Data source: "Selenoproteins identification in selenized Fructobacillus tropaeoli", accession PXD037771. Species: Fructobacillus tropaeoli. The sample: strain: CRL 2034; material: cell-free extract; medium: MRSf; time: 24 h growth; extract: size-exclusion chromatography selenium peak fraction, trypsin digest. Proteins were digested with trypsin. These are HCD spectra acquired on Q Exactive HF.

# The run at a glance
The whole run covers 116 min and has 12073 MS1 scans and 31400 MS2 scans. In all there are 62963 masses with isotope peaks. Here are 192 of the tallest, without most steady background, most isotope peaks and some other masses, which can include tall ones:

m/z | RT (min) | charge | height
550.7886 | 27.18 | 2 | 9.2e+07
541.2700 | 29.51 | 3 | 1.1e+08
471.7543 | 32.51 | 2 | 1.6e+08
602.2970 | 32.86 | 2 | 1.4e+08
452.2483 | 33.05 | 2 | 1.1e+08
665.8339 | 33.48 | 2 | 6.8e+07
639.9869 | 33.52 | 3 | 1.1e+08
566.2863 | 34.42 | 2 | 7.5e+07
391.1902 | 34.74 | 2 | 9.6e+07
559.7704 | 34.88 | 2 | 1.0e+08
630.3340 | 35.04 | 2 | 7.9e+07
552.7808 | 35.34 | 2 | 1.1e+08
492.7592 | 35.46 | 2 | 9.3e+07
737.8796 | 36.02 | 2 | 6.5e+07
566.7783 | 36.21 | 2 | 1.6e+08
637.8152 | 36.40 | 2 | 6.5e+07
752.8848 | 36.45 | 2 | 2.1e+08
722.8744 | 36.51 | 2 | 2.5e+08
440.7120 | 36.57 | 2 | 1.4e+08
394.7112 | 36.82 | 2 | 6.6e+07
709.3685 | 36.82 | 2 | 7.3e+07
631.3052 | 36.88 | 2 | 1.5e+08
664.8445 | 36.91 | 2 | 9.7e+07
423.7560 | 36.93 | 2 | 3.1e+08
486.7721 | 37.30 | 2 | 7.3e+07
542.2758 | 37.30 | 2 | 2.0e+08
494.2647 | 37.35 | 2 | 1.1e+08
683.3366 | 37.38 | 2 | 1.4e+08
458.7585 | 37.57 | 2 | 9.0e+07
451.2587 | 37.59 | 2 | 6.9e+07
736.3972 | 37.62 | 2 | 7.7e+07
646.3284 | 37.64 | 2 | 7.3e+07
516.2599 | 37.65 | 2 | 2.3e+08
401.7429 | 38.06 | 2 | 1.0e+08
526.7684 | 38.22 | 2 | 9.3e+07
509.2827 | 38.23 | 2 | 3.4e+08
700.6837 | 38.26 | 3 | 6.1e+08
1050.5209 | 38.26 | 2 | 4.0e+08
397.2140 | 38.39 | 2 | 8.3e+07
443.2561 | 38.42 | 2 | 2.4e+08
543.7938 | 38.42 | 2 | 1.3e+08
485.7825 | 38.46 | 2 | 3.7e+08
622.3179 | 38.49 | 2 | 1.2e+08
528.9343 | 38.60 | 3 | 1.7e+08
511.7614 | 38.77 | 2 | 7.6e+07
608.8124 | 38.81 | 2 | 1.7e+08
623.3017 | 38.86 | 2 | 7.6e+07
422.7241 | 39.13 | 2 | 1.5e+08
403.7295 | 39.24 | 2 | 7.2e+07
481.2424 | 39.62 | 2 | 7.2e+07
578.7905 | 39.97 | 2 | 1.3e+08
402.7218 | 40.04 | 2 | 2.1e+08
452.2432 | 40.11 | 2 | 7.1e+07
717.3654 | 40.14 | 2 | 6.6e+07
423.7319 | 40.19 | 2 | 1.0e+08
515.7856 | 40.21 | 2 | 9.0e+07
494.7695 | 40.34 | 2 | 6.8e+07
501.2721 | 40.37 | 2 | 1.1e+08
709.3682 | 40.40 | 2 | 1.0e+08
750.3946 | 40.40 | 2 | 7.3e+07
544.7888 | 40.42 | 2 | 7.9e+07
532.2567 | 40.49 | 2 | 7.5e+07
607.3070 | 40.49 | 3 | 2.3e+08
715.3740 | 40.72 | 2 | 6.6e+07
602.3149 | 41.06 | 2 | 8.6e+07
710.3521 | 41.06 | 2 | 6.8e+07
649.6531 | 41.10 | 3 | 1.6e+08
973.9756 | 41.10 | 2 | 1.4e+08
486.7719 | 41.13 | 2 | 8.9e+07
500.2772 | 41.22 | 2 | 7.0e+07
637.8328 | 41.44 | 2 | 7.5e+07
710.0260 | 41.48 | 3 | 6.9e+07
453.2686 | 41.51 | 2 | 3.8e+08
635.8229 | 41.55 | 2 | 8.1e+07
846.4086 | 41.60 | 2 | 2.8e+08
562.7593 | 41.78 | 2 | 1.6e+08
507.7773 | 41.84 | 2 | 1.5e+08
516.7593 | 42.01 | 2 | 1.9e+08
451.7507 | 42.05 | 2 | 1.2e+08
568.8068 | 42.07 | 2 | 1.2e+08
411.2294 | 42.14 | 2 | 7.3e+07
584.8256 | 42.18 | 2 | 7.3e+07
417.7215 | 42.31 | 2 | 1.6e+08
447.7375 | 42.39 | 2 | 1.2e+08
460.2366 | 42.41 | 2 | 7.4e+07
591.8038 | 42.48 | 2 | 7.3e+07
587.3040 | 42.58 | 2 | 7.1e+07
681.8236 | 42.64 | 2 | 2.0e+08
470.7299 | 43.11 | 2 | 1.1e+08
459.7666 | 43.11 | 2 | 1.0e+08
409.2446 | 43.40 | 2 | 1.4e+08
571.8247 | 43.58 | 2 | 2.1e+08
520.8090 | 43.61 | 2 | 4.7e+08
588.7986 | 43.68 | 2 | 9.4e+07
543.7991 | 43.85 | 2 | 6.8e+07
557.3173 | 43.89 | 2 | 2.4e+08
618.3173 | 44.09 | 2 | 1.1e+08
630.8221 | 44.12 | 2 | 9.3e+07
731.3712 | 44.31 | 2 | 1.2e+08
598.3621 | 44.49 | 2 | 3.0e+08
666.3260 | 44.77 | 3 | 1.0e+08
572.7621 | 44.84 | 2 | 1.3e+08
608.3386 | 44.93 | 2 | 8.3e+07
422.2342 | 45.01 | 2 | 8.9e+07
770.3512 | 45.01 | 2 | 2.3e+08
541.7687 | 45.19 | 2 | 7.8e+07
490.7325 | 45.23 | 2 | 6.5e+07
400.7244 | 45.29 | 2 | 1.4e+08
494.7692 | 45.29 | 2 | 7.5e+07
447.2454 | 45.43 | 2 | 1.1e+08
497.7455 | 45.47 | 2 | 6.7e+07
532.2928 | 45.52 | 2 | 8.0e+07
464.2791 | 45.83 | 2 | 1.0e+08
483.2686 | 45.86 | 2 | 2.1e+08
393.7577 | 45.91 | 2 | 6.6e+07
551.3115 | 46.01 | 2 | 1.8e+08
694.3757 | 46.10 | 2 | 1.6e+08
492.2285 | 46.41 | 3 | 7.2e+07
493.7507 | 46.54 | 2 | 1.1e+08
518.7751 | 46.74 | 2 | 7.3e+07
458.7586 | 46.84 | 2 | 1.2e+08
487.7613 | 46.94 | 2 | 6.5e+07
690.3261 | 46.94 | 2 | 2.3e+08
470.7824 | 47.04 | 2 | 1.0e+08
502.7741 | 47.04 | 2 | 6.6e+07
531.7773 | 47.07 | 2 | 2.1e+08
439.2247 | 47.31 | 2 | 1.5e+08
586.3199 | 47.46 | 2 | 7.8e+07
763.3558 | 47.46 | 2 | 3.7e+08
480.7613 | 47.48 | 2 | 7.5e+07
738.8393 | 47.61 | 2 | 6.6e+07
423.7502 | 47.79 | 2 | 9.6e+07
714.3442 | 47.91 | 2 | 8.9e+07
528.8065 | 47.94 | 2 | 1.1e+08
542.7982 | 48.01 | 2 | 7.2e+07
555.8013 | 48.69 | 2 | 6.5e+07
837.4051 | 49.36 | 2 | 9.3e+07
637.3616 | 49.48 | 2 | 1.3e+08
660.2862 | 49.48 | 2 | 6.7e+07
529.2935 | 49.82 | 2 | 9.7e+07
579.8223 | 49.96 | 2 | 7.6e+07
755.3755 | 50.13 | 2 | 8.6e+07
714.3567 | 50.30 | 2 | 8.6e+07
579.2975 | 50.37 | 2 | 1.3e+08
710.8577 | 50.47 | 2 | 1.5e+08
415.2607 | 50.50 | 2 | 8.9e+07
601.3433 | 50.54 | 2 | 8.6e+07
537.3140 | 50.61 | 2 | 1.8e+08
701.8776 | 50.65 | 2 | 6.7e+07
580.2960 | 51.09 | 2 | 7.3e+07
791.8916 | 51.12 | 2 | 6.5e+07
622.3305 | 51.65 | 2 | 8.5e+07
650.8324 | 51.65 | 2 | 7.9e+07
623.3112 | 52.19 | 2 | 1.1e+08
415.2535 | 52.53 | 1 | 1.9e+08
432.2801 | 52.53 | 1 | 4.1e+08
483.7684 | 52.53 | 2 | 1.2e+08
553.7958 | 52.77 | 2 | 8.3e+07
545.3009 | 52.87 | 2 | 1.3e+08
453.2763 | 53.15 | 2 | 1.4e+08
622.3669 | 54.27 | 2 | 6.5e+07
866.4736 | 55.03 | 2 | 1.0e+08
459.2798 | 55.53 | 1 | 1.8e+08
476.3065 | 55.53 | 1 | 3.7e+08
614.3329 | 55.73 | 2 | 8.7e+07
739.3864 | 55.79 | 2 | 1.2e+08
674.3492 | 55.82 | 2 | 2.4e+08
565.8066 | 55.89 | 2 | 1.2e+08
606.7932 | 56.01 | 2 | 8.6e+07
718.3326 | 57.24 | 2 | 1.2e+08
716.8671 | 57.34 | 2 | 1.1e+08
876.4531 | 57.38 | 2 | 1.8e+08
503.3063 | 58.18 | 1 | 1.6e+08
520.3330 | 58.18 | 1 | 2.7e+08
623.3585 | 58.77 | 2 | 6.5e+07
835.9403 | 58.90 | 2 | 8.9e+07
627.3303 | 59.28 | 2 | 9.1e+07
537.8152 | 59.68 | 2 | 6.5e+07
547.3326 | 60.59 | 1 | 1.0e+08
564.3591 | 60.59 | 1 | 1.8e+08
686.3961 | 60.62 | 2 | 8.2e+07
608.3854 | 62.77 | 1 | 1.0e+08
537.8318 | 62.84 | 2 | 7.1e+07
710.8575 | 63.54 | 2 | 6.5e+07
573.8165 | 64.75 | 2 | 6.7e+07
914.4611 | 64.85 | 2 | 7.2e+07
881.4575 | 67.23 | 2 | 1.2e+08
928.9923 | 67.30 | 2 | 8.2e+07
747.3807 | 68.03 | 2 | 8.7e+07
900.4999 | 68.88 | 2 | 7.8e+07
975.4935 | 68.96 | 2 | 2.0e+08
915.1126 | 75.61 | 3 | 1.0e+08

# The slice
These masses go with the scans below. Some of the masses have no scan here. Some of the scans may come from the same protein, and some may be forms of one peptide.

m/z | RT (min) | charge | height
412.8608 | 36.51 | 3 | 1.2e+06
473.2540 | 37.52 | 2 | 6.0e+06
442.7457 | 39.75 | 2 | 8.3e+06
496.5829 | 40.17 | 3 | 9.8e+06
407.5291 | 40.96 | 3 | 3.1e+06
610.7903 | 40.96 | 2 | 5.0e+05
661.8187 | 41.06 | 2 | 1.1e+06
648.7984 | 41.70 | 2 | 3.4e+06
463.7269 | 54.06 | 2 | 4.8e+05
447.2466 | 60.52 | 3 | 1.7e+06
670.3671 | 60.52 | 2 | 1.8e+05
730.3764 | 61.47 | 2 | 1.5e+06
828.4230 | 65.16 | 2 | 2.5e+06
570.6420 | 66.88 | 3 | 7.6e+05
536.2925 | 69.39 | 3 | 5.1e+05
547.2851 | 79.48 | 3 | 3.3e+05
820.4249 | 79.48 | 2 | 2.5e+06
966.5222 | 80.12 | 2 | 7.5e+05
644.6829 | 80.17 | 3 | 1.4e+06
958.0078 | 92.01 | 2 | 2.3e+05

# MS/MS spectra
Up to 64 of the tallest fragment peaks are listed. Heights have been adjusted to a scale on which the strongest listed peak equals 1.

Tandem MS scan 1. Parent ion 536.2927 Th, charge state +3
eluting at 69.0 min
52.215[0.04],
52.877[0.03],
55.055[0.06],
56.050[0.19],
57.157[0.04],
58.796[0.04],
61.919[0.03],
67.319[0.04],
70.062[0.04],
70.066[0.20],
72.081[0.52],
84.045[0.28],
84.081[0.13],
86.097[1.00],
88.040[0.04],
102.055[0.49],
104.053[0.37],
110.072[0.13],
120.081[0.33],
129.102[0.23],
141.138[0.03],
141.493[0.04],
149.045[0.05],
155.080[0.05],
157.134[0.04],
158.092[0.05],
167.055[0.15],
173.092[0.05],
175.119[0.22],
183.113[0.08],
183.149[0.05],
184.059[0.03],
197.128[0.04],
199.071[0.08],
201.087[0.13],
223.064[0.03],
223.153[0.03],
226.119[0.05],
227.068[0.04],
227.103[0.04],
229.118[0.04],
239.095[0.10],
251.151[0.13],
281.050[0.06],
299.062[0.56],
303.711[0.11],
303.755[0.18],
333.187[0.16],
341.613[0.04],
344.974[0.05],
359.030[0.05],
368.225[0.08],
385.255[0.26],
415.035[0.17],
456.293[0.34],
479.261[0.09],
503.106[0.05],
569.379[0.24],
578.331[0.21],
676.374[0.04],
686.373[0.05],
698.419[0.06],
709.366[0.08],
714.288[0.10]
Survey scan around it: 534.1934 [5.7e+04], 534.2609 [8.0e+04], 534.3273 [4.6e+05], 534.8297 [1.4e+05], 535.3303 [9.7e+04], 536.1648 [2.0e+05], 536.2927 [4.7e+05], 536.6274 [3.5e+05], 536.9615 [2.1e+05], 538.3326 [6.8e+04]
Peptide call: HLLDVMEAELAPIR 99%
From: Tryptophan--tRNA ligase (R53137_KAKDMLNK_00957, A0ABM9MVX5)
Peak labels:
70.066: immonium P
72.081: immonium V
84.045: immonium E-H2O
86.097: immonium L/I
88.040: immonium D
102.055: immonium E
104.053: immonium M
110.072: immonium H
158.092: y1-NH3
173.092: int EA-CO
175.119: y1
201.087: int EA
223.153: a2
229.118: int LD
251.151: b2
368.225: y3-NH3
385.255: y3
456.293: y4
479.261: b4
569.379: y5
578.331: b5
698.419: y6
709.366: b6

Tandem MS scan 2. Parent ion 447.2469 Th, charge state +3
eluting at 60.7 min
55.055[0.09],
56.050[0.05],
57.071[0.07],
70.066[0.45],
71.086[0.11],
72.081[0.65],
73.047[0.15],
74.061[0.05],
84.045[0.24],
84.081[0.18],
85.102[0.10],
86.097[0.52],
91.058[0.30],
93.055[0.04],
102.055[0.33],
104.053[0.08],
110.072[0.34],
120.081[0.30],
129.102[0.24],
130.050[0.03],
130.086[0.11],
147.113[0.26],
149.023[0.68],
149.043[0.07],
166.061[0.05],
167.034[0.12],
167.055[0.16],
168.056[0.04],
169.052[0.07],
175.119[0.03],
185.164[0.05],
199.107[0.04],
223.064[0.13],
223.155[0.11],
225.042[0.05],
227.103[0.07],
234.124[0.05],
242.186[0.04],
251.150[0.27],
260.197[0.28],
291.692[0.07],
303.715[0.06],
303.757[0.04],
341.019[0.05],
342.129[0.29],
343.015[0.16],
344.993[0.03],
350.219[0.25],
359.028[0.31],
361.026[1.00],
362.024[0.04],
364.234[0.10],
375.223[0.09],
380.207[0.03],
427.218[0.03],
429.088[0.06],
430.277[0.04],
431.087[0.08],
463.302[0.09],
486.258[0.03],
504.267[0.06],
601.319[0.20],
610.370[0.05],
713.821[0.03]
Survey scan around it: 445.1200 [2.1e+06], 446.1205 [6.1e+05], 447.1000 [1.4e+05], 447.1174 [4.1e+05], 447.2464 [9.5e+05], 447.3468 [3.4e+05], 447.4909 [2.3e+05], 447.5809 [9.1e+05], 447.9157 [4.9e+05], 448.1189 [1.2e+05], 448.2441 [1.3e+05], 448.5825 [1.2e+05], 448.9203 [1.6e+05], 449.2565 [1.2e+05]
Peptide call: VLHLFEPEDLK 99%
From: PTS_EIIC_2 domain (Does not regulate perfringolysin expression) (PfoR) (R53137_KAKDMLNK_01047, A0ABM9MWU8)
Peak labels:
70.066: immonium P
72.081: immonium V
74.061: y1²⁺
84.045: immonium E-H2O
84.081: immonium K-NH3
86.097: immonium L/I
102.055: immonium E
110.072: immonium H
120.081: immonium F
129.102: y1-H2O
130.086: y1-NH3
147.113: y1
185.164: a2
242.186: y2-H2O
260.197: y2
342.129: int PED
350.219: b3
364.234: int LHL
375.223: y3
463.302: b4
486.258: y4-H2O
504.267: y4
601.319: y5
610.370: b5

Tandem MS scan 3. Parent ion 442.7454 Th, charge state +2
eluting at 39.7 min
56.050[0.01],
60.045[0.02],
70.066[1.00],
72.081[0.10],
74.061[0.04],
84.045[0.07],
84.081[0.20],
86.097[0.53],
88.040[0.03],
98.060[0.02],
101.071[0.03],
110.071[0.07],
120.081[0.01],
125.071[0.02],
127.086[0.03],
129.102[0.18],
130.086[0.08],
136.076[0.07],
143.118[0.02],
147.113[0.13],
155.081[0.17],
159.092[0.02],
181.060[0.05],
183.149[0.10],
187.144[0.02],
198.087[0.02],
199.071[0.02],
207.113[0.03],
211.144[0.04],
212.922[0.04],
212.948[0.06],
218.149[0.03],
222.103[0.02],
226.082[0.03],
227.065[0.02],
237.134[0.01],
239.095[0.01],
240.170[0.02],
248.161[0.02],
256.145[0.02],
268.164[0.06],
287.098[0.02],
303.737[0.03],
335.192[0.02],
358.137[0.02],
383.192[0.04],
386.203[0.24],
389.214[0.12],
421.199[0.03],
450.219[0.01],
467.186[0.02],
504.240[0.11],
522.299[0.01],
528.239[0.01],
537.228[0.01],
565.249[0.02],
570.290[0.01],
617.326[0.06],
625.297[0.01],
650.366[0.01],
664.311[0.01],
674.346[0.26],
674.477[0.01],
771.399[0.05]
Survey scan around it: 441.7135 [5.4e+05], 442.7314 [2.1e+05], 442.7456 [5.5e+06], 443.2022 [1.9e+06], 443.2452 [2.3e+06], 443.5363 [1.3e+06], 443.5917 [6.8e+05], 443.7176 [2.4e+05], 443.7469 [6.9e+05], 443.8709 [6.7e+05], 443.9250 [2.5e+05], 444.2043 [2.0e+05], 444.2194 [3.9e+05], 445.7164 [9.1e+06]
Peptide call: LPGIDGNAK 99%
From: Tryptophan--tRNA ligase (R53137_KAKDMLNK_00957, A0ABM9MVX5)
Peak labels:
70.066: immonium P
84.081: immonium K-NH3
86.097: immonium L/I
88.040: immonium D
127.086: int PG-CO
129.102: y1-H2O
130.086: y1-NH3
147.113: y1
155.081: int PG
183.149: a2
211.144: b2
218.149: y2
240.170: a3
268.164: b3
287.098: int DGN
358.137: int DGNA
383.192: int PGID
386.203: y8²⁺
389.214: y4
504.240: y5
617.326: y6
674.346: y7
771.399: y8

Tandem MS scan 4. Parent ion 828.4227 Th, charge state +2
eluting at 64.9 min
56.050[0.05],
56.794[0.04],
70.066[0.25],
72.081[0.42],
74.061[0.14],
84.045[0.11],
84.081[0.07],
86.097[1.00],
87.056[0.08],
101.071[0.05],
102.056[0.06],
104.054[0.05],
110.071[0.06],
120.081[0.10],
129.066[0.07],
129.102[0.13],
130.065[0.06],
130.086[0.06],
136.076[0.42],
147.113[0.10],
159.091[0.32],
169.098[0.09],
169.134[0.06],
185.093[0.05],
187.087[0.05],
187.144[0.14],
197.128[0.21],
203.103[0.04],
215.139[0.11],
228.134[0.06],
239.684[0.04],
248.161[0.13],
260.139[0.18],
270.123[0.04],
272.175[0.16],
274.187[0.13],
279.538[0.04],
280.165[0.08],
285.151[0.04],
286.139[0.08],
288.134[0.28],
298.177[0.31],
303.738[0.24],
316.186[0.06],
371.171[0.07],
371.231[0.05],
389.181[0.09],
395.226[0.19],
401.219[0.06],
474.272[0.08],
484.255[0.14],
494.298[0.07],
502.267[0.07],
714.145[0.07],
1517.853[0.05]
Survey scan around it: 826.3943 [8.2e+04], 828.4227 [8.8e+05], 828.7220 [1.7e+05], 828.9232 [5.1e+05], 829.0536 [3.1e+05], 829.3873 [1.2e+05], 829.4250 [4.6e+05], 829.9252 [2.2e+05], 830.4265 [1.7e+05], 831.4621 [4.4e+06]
Peptide call: ITTWIGDM(ox)VEVFTK 99%
From: PTS_EIIC_2 domain (Does not regulate perfringolysin expression) (PfoR) (R53137_KAKDMLNK_01047, A0ABM9MWU8)
Peak labels:
72.081: immonium V
74.061: immonium T
84.045: immonium E-H2O
84.081: immonium K-NH3
86.097: immonium L/I
102.056: immonium E
104.054: immonium M
120.081: immonium F
129.102: y1-H2O
130.086: y1-NH3
147.113: y1
159.091: immonium W
185.093: int TT-H2O
187.144: a2
197.128: b2-H2O
203.103: int TT
215.139: b2
248.161: y2
260.139: int TW-CO
270.123: int TW-H2O
286.139: int IGD
288.134: int TW
298.177: b3-H2O
316.186: b3
371.171: int TTW-H2O
389.181: int TTW
395.226: y3
401.219: int TWI
474.272: a4
484.255: b4-H2O
494.298: y4
502.267: b4

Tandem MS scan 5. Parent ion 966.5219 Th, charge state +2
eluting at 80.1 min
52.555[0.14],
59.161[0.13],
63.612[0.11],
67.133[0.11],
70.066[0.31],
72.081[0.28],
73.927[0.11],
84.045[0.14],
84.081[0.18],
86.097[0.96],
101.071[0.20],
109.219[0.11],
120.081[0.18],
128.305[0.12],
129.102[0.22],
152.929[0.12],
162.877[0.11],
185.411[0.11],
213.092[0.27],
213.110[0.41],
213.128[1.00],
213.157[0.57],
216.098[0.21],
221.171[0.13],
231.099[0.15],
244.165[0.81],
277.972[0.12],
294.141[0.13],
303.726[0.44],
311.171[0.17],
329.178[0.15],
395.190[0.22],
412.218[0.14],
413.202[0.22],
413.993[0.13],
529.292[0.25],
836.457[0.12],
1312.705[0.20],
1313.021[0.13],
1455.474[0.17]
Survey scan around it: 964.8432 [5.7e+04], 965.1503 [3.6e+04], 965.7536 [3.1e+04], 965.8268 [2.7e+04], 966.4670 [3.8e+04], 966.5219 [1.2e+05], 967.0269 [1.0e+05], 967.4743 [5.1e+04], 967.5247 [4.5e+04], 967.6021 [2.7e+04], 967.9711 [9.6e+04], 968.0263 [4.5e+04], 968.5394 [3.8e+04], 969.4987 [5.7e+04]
Peptide call: QSLTEVALDYLAVGLDPK 60%
From: Tryptophan--tRNA ligase (R53137_KAKDMLNK_00957, A0ABM9MVX5), if the peptide is right
Peak labels:
70.066: immonium P
72.081: immonium V
84.045: immonium E-H2O
84.081: immonium K-NH3
86.097: immonium L/I
101.071: a1
129.102: y1-H2O
216.098: b2
244.165: y2
311.171: b3-H2O
329.178: b3
412.218: b4-H2O
413.202: b4-NH3
529.292: y5

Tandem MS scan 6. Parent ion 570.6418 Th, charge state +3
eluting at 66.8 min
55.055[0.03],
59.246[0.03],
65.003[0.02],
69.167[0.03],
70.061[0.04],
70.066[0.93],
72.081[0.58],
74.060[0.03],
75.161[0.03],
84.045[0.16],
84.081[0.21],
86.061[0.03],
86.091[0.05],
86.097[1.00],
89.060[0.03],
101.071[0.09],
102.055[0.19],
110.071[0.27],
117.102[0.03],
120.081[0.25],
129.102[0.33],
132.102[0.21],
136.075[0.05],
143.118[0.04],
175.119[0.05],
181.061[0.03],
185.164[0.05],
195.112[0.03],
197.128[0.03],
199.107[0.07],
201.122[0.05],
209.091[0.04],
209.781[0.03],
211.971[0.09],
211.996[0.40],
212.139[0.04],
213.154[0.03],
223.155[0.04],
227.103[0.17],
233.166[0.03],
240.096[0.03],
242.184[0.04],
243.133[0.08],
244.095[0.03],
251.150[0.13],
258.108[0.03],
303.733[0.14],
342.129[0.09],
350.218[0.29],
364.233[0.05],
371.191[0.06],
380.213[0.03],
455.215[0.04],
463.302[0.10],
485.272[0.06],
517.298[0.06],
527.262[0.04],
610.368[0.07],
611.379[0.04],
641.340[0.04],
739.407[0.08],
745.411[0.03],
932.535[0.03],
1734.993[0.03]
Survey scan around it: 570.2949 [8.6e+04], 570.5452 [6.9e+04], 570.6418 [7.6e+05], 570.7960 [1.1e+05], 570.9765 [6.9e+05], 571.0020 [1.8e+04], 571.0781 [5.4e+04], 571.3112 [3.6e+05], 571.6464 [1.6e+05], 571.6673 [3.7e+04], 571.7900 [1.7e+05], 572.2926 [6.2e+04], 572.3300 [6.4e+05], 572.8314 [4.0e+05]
Against scan 2, this peptide measures about 370.18 Da heavier. Shared peaks include that scan's b3, b4 and b5. Moved by the same mass: scan 2's y1 to 517.298 (y4 here), y3 to 745.411 (y6 here).
Peptide call: VLHLFEPEDLKQEL 99%
From: PTS_EIIC_2 domain (Does not regulate perfringolysin expression) (PfoR) (R53137_KAKDMLNK_01047, A0ABM9MWU8)
Peak labels:
70.066: immonium P
72.081: immonium V
84.045: immonium E-H2O
84.081: immonium K-NH3
86.097: immonium L/I
101.071: immonium Q
102.055: immonium E
110.071: immonium H
120.081: immonium F
132.102: y1
185.164: a2
199.107: int EP-CO
209.091: int EP-H2O
223.155: int LH-CO
227.103: int EP
240.096: int QE-H2O
242.184: int LK
243.133: y2-H2O
251.150: int LH
258.108: int QE
342.129: int PED
350.218: b3
364.233: int LHL
371.191: y3-H2O
455.215: int PEDL
463.302: b4
485.272: int DLKQ
517.298: y4
527.262: int HLFE
610.368: b5
739.407: b6
745.411: y6

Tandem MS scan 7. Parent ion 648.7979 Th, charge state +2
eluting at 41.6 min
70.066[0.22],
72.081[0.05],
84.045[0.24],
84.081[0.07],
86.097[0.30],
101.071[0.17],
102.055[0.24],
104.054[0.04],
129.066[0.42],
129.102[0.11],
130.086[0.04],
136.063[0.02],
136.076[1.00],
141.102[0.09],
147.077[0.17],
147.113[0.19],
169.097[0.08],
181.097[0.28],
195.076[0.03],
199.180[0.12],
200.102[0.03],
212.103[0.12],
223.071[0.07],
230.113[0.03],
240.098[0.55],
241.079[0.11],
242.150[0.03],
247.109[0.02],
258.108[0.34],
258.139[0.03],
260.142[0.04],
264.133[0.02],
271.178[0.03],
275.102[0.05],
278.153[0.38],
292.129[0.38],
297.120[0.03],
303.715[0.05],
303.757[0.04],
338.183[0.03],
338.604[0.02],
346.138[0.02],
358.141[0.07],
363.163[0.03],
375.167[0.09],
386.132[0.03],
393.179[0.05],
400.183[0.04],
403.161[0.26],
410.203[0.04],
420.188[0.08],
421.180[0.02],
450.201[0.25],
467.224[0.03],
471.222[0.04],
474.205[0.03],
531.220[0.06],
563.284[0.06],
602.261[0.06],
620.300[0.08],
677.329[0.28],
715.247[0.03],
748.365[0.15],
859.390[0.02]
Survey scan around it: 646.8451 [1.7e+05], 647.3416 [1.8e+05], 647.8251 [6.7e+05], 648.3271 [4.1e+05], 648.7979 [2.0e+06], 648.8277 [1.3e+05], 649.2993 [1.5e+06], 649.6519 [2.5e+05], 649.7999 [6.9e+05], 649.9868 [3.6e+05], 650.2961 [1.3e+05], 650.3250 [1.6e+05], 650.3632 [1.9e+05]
Peptide call: EQYQAGGLGDMK 99%
From: Tryptophan--tRNA ligase (R53137_KAKDMLNK_00957, A0ABM9MVX5)
Peak labels:
84.045: immonium E-H2O
84.081: immonium K-NH3
86.097: immonium L/I
101.071: immonium Q
102.055: a1
104.054: immonium M
129.066: int AG
129.102: y1-H2O
130.086: y1-NH3
136.076: immonium Y
147.113: y1
200.102: int QA
230.113: a2
240.098: b2-H2O
241.079: b2-NH3
258.108: b2
260.142: y2-H2O
264.133: int QY-CO
278.153: y2
292.129: int QY
363.163: int YQA
375.167: y3-H2O
393.179: y3
403.161: b3-H2O
420.188: int QYQ
450.201: y4
531.220: b4-H2O
563.284: y5
602.261: b5-H2O
677.329: y7
748.365: y8
859.390: y9-NH3

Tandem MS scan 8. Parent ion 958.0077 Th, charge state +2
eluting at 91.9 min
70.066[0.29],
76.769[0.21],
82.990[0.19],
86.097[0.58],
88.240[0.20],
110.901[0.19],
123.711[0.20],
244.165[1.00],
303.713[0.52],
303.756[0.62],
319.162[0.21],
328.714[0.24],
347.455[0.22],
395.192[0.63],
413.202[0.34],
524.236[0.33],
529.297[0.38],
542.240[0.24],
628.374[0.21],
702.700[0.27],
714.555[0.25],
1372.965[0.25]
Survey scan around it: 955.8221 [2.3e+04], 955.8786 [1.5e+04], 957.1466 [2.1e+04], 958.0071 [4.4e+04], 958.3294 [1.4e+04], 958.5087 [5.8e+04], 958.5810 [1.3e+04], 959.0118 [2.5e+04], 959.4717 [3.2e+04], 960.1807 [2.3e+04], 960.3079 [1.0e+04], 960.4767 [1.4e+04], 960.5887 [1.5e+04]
Peptide call: (pyro)-QSLTEVALDYLAVGLDPK 90%
From: Tryptophan--tRNA ligase (R53137_KAKDMLNK_00957, A0ABM9MVX5)
Peak labels:
70.066: immonium P
86.097: immonium L/I
244.165: y2
395.192: b4-H2O
413.202: b4
524.236: b5-H2O
529.297: y5
542.240: b5

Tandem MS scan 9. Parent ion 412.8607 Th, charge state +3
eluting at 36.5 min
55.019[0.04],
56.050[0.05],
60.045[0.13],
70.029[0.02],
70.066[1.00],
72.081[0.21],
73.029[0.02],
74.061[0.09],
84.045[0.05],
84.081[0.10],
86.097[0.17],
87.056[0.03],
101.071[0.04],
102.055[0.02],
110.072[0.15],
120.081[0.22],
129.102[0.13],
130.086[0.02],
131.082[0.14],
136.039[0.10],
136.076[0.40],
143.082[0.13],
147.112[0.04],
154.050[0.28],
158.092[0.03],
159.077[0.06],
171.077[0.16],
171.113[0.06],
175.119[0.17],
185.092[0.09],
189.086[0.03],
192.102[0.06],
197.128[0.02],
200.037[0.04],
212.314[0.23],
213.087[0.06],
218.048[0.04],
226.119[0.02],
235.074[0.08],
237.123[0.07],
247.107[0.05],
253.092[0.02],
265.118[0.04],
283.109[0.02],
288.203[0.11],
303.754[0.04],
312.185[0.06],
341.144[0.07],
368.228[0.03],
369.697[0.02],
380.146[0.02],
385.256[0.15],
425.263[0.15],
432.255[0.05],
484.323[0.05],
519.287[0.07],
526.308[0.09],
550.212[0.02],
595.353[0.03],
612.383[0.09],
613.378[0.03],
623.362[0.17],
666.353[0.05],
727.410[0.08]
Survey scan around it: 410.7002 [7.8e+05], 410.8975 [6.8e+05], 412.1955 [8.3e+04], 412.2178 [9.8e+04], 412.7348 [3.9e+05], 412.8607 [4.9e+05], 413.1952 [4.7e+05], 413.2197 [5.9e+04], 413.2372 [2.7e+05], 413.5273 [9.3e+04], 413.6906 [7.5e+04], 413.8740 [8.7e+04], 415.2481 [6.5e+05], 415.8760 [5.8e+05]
Peptide call: SM(ox)YTDPTHIR 99%
From: Tryptophan--tRNA ligase (R53137_KAKDMLNK_00957, A0ABM9MVX5)
Peak labels:
60.045: a1
70.066: immonium P
74.061: immonium T
86.097: immonium L/I
110.072: immonium H
136.076: immonium Y
158.092: y1-NH3
171.077: b2-CH4SO
175.119: y1
185.092: int DP-CO
213.087: int DP
235.074: b2
237.123: int YT-CO
247.107: int YT-H2O
265.118: int YT
288.203: y2
312.185: y5²⁺
369.697: y6²⁺
380.146: int YTD
425.263: y3
526.308: y4
550.212: b5-CH4SO
623.362: y5

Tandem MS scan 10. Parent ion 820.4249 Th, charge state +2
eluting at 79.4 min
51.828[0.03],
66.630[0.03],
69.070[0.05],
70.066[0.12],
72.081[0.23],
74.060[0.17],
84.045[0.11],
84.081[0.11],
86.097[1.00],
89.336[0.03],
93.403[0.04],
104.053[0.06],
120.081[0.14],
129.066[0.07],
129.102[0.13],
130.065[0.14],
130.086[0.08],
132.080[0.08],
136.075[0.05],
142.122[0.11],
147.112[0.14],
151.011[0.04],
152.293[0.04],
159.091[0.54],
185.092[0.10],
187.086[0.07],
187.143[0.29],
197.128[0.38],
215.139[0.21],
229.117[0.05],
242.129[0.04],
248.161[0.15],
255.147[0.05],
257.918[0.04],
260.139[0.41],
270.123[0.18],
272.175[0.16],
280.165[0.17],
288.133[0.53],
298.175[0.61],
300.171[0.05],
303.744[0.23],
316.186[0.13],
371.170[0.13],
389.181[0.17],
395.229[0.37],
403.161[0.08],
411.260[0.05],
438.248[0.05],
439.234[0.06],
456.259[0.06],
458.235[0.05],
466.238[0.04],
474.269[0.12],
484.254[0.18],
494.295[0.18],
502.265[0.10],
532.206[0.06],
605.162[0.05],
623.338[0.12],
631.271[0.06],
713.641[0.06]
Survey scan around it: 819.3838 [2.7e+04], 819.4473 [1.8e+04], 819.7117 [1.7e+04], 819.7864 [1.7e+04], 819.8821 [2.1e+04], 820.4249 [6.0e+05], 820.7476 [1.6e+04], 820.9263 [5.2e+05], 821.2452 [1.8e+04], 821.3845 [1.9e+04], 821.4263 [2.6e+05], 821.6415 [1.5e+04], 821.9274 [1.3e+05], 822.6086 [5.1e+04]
Against scan 4, this peptide measures about 16.00 Da lighter. Recurring here: scan 4's b2, b3, b4, y1, y2, y3 and y4.
Peptide call: ITTWIGDMVEVFTK 99%
From: PTS_EIIC_2 domain (Does not regulate perfringolysin expression) (PfoR) (R53137_KAKDMLNK_01047, A0ABM9MWU8)
Peak labels:
72.081: immonium V
74.060: immonium T
84.045: immonium E-H2O
84.081: immonium K-NH3
86.097: immonium L/I
104.053: immonium M
120.081: immonium F
129.102: y1-H2O
130.086: y1-NH3
147.112: y1
159.091: immonium W
187.143: a2
197.128: b2-H2O
215.139: b2
229.117: int VE
248.161: y2
260.139: int TW-CO
270.123: int TW-H2O
272.175: int WI-CO
288.133: int TW
298.175: b3-H2O
300.171: int WI
316.186: b3
371.170: int TTW-H2O
389.181: int TTW
395.229: y3
403.161: int GDMV
474.269: a4
484.254: b4-H2O
494.295: y4
502.265: b4
623.338: y5

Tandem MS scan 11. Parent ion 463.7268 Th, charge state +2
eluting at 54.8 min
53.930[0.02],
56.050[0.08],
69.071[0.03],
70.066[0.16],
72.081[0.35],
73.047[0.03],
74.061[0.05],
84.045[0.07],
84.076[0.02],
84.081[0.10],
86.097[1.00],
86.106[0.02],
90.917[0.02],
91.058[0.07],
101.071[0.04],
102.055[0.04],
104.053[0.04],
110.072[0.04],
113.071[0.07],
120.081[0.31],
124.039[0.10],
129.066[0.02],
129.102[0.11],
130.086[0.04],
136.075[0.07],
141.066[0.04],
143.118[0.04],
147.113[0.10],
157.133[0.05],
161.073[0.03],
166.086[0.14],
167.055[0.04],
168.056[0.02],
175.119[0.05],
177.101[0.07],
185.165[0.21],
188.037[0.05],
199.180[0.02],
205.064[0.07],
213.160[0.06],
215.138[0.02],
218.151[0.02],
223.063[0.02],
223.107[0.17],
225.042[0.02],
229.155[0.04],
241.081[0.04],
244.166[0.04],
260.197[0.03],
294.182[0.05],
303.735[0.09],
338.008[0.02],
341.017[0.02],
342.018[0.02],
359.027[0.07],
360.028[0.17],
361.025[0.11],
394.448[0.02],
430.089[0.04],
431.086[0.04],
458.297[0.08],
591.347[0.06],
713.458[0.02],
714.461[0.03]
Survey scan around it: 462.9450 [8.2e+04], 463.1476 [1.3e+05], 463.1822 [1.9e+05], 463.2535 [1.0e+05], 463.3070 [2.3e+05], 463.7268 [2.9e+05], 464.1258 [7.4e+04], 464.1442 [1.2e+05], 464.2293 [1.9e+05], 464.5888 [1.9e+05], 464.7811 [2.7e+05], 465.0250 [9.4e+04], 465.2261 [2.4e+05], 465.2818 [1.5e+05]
Peptide call: GM(ox)MPSIFK 90%
From: PTS_EIIC_2 domain (Does not regulate perfringolysin expression) (PfoR) (R53137_KAKDMLNK_01047, A0ABM9MWU8)
Peak labels:
70.066: immonium P
84.081: immonium K-NH3
86.097: immonium L/I
104.053: immonium M
120.081: immonium F
129.102: y1-H2O
130.086: y1-NH3
141.066: b2-CH4SO
147.113: y1
205.064: b2
294.182: y2
591.347: y5

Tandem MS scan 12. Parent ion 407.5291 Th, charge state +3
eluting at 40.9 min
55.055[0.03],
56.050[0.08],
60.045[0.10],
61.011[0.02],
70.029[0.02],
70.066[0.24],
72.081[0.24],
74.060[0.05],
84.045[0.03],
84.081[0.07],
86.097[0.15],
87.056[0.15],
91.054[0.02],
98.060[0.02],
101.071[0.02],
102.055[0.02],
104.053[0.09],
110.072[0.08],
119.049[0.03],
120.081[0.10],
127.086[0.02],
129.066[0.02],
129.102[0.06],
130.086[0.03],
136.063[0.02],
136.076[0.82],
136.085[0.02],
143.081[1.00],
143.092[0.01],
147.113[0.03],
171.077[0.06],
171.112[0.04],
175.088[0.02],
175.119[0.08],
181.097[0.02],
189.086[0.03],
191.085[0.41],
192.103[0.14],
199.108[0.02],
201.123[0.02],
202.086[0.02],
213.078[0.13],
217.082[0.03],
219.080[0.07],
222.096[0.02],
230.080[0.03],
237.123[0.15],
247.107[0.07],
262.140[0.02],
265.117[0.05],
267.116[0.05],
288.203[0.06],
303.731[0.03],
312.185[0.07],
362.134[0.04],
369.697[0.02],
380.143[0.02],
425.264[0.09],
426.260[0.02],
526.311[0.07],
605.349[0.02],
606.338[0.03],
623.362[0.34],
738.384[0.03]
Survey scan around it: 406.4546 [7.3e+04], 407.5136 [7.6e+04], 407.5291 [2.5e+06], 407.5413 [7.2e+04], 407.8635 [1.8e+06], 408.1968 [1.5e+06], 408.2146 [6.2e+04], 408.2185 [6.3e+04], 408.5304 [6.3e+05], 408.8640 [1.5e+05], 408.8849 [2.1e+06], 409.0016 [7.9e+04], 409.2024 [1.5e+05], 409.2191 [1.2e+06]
Against scan 9, the neutral mass is about 15.99 Da lighter. Recurring here: that scan's y1, y2, y3, y4, y5, y5²⁺ and y6²⁺. Shifted by that mass: that scan's b2 to 219.080.
Peptide call: SMYTDPTHIR 99%
From: Tryptophan--tRNA ligase (R53137_KAKDMLNK_00957, A0ABM9MVX5)
Peak labels:
60.045: a1
70.066: immonium P
74.060: immonium T
86.097: immonium L/I
104.053: immonium M
110.072: immonium H
136.076: immonium Y
171.112: int PT-CO
175.119: y1
181.097: int PT-H2O
189.086: int TD-CO
191.085: a2
199.108: int PT
217.082: int TD
219.080: b2
237.123: int YT-CO
247.107: int YT-H2O
265.117: int YT
288.203: y2
312.185: y5²⁺
362.134: int YTD-H2O
369.697: y6²⁺
380.143: int YTD
425.264: y3
526.311: y4
605.349: y5-H2O
606.338: y5-NH3
623.362: y5
738.384: y6

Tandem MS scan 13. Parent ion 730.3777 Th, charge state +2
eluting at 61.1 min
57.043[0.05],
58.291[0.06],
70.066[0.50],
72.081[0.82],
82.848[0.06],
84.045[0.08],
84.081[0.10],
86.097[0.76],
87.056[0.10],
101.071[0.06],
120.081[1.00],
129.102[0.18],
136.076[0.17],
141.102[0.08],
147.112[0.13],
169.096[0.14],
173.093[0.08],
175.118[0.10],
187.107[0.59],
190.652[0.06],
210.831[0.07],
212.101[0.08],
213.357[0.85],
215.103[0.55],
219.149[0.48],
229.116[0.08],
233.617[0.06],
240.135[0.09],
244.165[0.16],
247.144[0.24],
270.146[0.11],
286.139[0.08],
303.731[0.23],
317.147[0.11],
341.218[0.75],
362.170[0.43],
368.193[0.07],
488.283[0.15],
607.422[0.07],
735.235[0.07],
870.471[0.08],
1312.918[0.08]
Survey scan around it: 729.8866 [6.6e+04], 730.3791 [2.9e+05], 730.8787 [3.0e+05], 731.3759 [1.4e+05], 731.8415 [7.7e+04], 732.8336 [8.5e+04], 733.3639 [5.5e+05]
Peptide call: DVFVEPEGVFPPK 99%
From: Tryptophan--tRNA ligase (R53137_KAKDMLNK_00957, A0ABM9MVX5)
Peak labels:
70.066: immonium P
72.081: immonium V
84.045: immonium E-H2O
84.081: immonium K-NH3
120.081: immonium F
129.102: y1-H2O
147.112: y1
187.107: a2
215.103: b2
219.149: int VF-CO
229.116: int VE
244.165: y2
247.144: int VF
286.139: int EGV
341.218: y3
362.170: b3
488.283: y4
870.471: y8

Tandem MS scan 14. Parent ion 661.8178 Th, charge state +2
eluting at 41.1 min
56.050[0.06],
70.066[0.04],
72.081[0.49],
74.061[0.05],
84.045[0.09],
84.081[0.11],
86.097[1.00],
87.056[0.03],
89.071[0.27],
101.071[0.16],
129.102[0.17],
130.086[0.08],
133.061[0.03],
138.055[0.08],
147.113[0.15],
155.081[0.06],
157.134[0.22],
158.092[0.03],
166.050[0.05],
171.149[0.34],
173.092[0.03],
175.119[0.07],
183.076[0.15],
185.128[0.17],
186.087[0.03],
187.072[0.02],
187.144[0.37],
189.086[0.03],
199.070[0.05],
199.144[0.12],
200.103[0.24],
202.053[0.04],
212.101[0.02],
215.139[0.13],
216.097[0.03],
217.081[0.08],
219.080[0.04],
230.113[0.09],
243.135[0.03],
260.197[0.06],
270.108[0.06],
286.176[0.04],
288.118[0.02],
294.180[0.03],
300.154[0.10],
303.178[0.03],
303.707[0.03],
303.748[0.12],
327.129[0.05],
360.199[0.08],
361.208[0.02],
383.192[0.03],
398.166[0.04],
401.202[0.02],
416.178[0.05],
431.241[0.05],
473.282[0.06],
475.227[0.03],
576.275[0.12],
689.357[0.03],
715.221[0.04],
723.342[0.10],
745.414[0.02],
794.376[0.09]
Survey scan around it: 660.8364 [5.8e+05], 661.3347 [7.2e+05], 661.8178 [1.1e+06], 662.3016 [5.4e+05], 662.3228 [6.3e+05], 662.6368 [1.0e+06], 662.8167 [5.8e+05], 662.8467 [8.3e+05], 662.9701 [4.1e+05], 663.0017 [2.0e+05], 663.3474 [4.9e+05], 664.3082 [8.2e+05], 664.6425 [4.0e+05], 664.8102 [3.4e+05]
Peptide call: IADTQAFTDNAR 99%
From: Tryptophan--tRNA ligase (R53137_KAKDMLNK_00957, A0ABM9MVX5)
Peak labels:
74.061: immonium T
84.045: immonium Q-NH3
86.097: immonium L/I
87.056: immonium N
101.071: immonium Q
157.134: a2
158.092: y1-NH3
175.119: y1
185.128: b2
270.108: int ADT-H2O
288.118: int ADT
300.154: b3
360.199: y3
383.192: b4-H2O
401.202: b4
416.178: int ADTQ
475.227: y4
576.275: y5
723.342: y6
794.376: y7

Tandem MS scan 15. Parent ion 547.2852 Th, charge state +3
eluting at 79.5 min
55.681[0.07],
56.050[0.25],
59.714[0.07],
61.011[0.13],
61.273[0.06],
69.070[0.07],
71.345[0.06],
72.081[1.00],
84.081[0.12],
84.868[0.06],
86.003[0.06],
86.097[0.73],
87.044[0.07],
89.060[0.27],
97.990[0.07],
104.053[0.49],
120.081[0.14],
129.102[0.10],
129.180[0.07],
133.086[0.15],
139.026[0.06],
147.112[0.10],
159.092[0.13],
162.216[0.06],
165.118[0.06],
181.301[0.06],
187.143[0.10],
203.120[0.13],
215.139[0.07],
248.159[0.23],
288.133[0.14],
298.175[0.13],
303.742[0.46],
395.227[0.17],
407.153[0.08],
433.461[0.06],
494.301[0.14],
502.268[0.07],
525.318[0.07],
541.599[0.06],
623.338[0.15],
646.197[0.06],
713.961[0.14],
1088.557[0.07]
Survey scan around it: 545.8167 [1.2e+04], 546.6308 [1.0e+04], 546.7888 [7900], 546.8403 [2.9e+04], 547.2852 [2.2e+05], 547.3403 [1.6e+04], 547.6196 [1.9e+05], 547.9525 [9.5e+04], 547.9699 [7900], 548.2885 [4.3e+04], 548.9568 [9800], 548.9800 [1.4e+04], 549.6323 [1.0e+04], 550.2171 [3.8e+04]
Same neutral mass as scan 10, in a different charge state and at about the same time. Recurring here: that scan's b2, b4, y1, y2, y3, y4 and y5.
Peptide call: ITTWIGDMVEVFTK 99%
From: PTS_EIIC_2 domain (Does not regulate perfringolysin expression) (PfoR) (R53137_KAKDMLNK_01047, A0ABM9MWU8)
Peak labels:
72.081: immonium V
84.081: immonium K-NH3
86.097: immonium L/I
104.053: immonium M
120.081: immonium F
129.102: y1-H2O
147.112: y1
159.092: immonium W
187.143: a2
215.139: b2
248.159: y2
288.133: int TW
298.175: b3-H2O
395.227: y3
494.301: y4
502.268: b4
541.599: precursor-NH3³⁺
623.338: y5

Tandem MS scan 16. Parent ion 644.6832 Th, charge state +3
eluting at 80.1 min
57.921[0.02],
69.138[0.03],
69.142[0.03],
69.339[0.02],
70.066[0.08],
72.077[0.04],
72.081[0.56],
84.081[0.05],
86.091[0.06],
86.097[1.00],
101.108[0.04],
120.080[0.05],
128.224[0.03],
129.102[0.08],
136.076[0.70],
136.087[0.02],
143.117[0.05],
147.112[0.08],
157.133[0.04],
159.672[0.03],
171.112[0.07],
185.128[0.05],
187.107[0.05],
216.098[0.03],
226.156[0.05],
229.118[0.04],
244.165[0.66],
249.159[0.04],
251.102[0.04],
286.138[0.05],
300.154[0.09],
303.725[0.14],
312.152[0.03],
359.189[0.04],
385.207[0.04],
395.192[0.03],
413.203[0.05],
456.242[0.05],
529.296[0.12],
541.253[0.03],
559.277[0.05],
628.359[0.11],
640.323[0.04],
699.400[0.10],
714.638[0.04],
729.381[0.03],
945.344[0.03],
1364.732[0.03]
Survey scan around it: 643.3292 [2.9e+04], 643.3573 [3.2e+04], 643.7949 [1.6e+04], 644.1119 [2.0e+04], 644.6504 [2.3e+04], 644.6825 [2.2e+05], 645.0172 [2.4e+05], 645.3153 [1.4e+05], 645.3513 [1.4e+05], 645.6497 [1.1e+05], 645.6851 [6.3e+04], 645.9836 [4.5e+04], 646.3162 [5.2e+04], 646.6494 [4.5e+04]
Against scan 8, the neutral mass is about 17.03 Da heavier. The peaks in common include that scan's y2 and y5. Shifted by that mass: scan 8's b5 to 559.277.
Peptide call: QSLTEVALDYLAVGLDPK 99%
From: Tryptophan--tRNA ligase (R53137_KAKDMLNK_00957, A0ABM9MVX5)
Peak labels:
70.066: immonium P
72.081: immonium V
84.081: immonium K-NH3
86.097: immonium L/I
101.108: immonium K
129.102: y1-H2O
136.076: immonium Y
143.117: int VA-CO
147.112: y1
157.133: int AL-CO
171.112: int VA
185.128: int AL
216.098: b2
226.156: y2-H2O
229.118: int EV
244.165: y2
286.138: int GLD
300.154: int EVA
312.152: b3-NH3
359.189: y3
385.207: int VGLD
413.203: b4-NH3
529.296: y5
541.253: b5-H2O
559.277: b5
628.359: y6
640.323: b6-H2O
699.400: y7
729.381: b7

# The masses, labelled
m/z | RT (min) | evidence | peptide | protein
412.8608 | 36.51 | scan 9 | SM(ox)YTDPTHIR | Tryptophan--tRNA ligase (A0ABM9MVX5)
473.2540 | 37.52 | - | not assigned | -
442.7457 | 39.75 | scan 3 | LPGIDGNAK | Tryptophan--tRNA ligase (A0ABM9MVX5)
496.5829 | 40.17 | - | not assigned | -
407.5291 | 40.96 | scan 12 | SMYTDPTHIR | Tryptophan--tRNA ligase (A0ABM9MVX5)
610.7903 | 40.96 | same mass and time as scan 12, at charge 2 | SMYTDPTHIR | Tryptophan--tRNA ligase (A0ABM9MVX5)
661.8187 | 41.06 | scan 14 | IADTQAFTDNAR | Tryptophan--tRNA ligase (A0ABM9MVX5)
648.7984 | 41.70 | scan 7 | EQYQAGGLGDMK | Tryptophan--tRNA ligase (A0ABM9MVX5)
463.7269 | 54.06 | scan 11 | GM(ox)MPSIFK | PTS_EIIC_2 domain (Does not regulate perfringolysin expression) (PfoR) (A0ABM9MWU8)
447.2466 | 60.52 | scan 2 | VLHLFEPEDLK | PTS_EIIC_2 domain (Does not regulate perfringolysin expression) (PfoR) (A0ABM9MWU8)
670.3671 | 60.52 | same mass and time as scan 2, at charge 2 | VLHLFEPEDLK | PTS_EIIC_2 domain (Does not regulate perfringolysin expression) (PfoR) (A0ABM9MWU8)
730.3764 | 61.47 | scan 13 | DVFVEPEGVFPPK | Tryptophan--tRNA ligase (A0ABM9MVX5)
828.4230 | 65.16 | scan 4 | ITTWIGDM(ox)VEVFTK | PTS_EIIC_2 domain (Does not regulate perfringolysin expression) (PfoR) (A0ABM9MWU8)
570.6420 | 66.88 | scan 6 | VLHLFEPEDLKQEL | PTS_EIIC_2 domain (Does not regulate perfringolysin expression) (PfoR) (A0ABM9MWU8)
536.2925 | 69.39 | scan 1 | HLLDVMEAELAPIR | Tryptophan--tRNA ligase (A0ABM9MVX5)
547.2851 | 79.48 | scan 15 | ITTWIGDMVEVFTK | PTS_EIIC_2 domain (Does not regulate perfringolysin expression) (PfoR) (A0ABM9MWU8)
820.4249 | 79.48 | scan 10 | ITTWIGDMVEVFTK | PTS_EIIC_2 domain (Does not regulate perfringolysin expression) (PfoR) (A0ABM9MWU8)
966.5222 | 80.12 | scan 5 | QSLTEVALDYLAVGLDPK (uncertain) | Tryptophan--tRNA ligase (A0ABM9MVX5), if the peptide is right
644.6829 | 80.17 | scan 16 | QSLTEVALDYLAVGLDPK | Tryptophan--tRNA ligase (A0ABM9MVX5)
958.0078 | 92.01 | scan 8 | (pyro)-QSLTEVALDYLAVGLDPK | Tryptophan--tRNA ligase (A0ABM9MVX5)

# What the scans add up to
- Scans 1, 3, 7, 8, 9, 12, 13, 14 and 16: 7 peptides of Tryptophan--tRNA ligase (R53137_KAKDMLNK_00957, A0ABM9MVX5). These scans cover residues 43-54, 61-78, 176-188, 193-201, 225-234, 265-276 and 280-293 of its 338 residues. Scan 5 may belong here too.
- Scans 2, 4, 6, 10, 11 and 15: 4 peptides of PTS_EIIC_2 domain (Does not regulate perfringolysin expression) (PfoR) (R53137_KAKDMLNK_01047, A0ABM9MWU8). These scans cover residues 189-202, 277-284 and 371-384 of its 384 residues.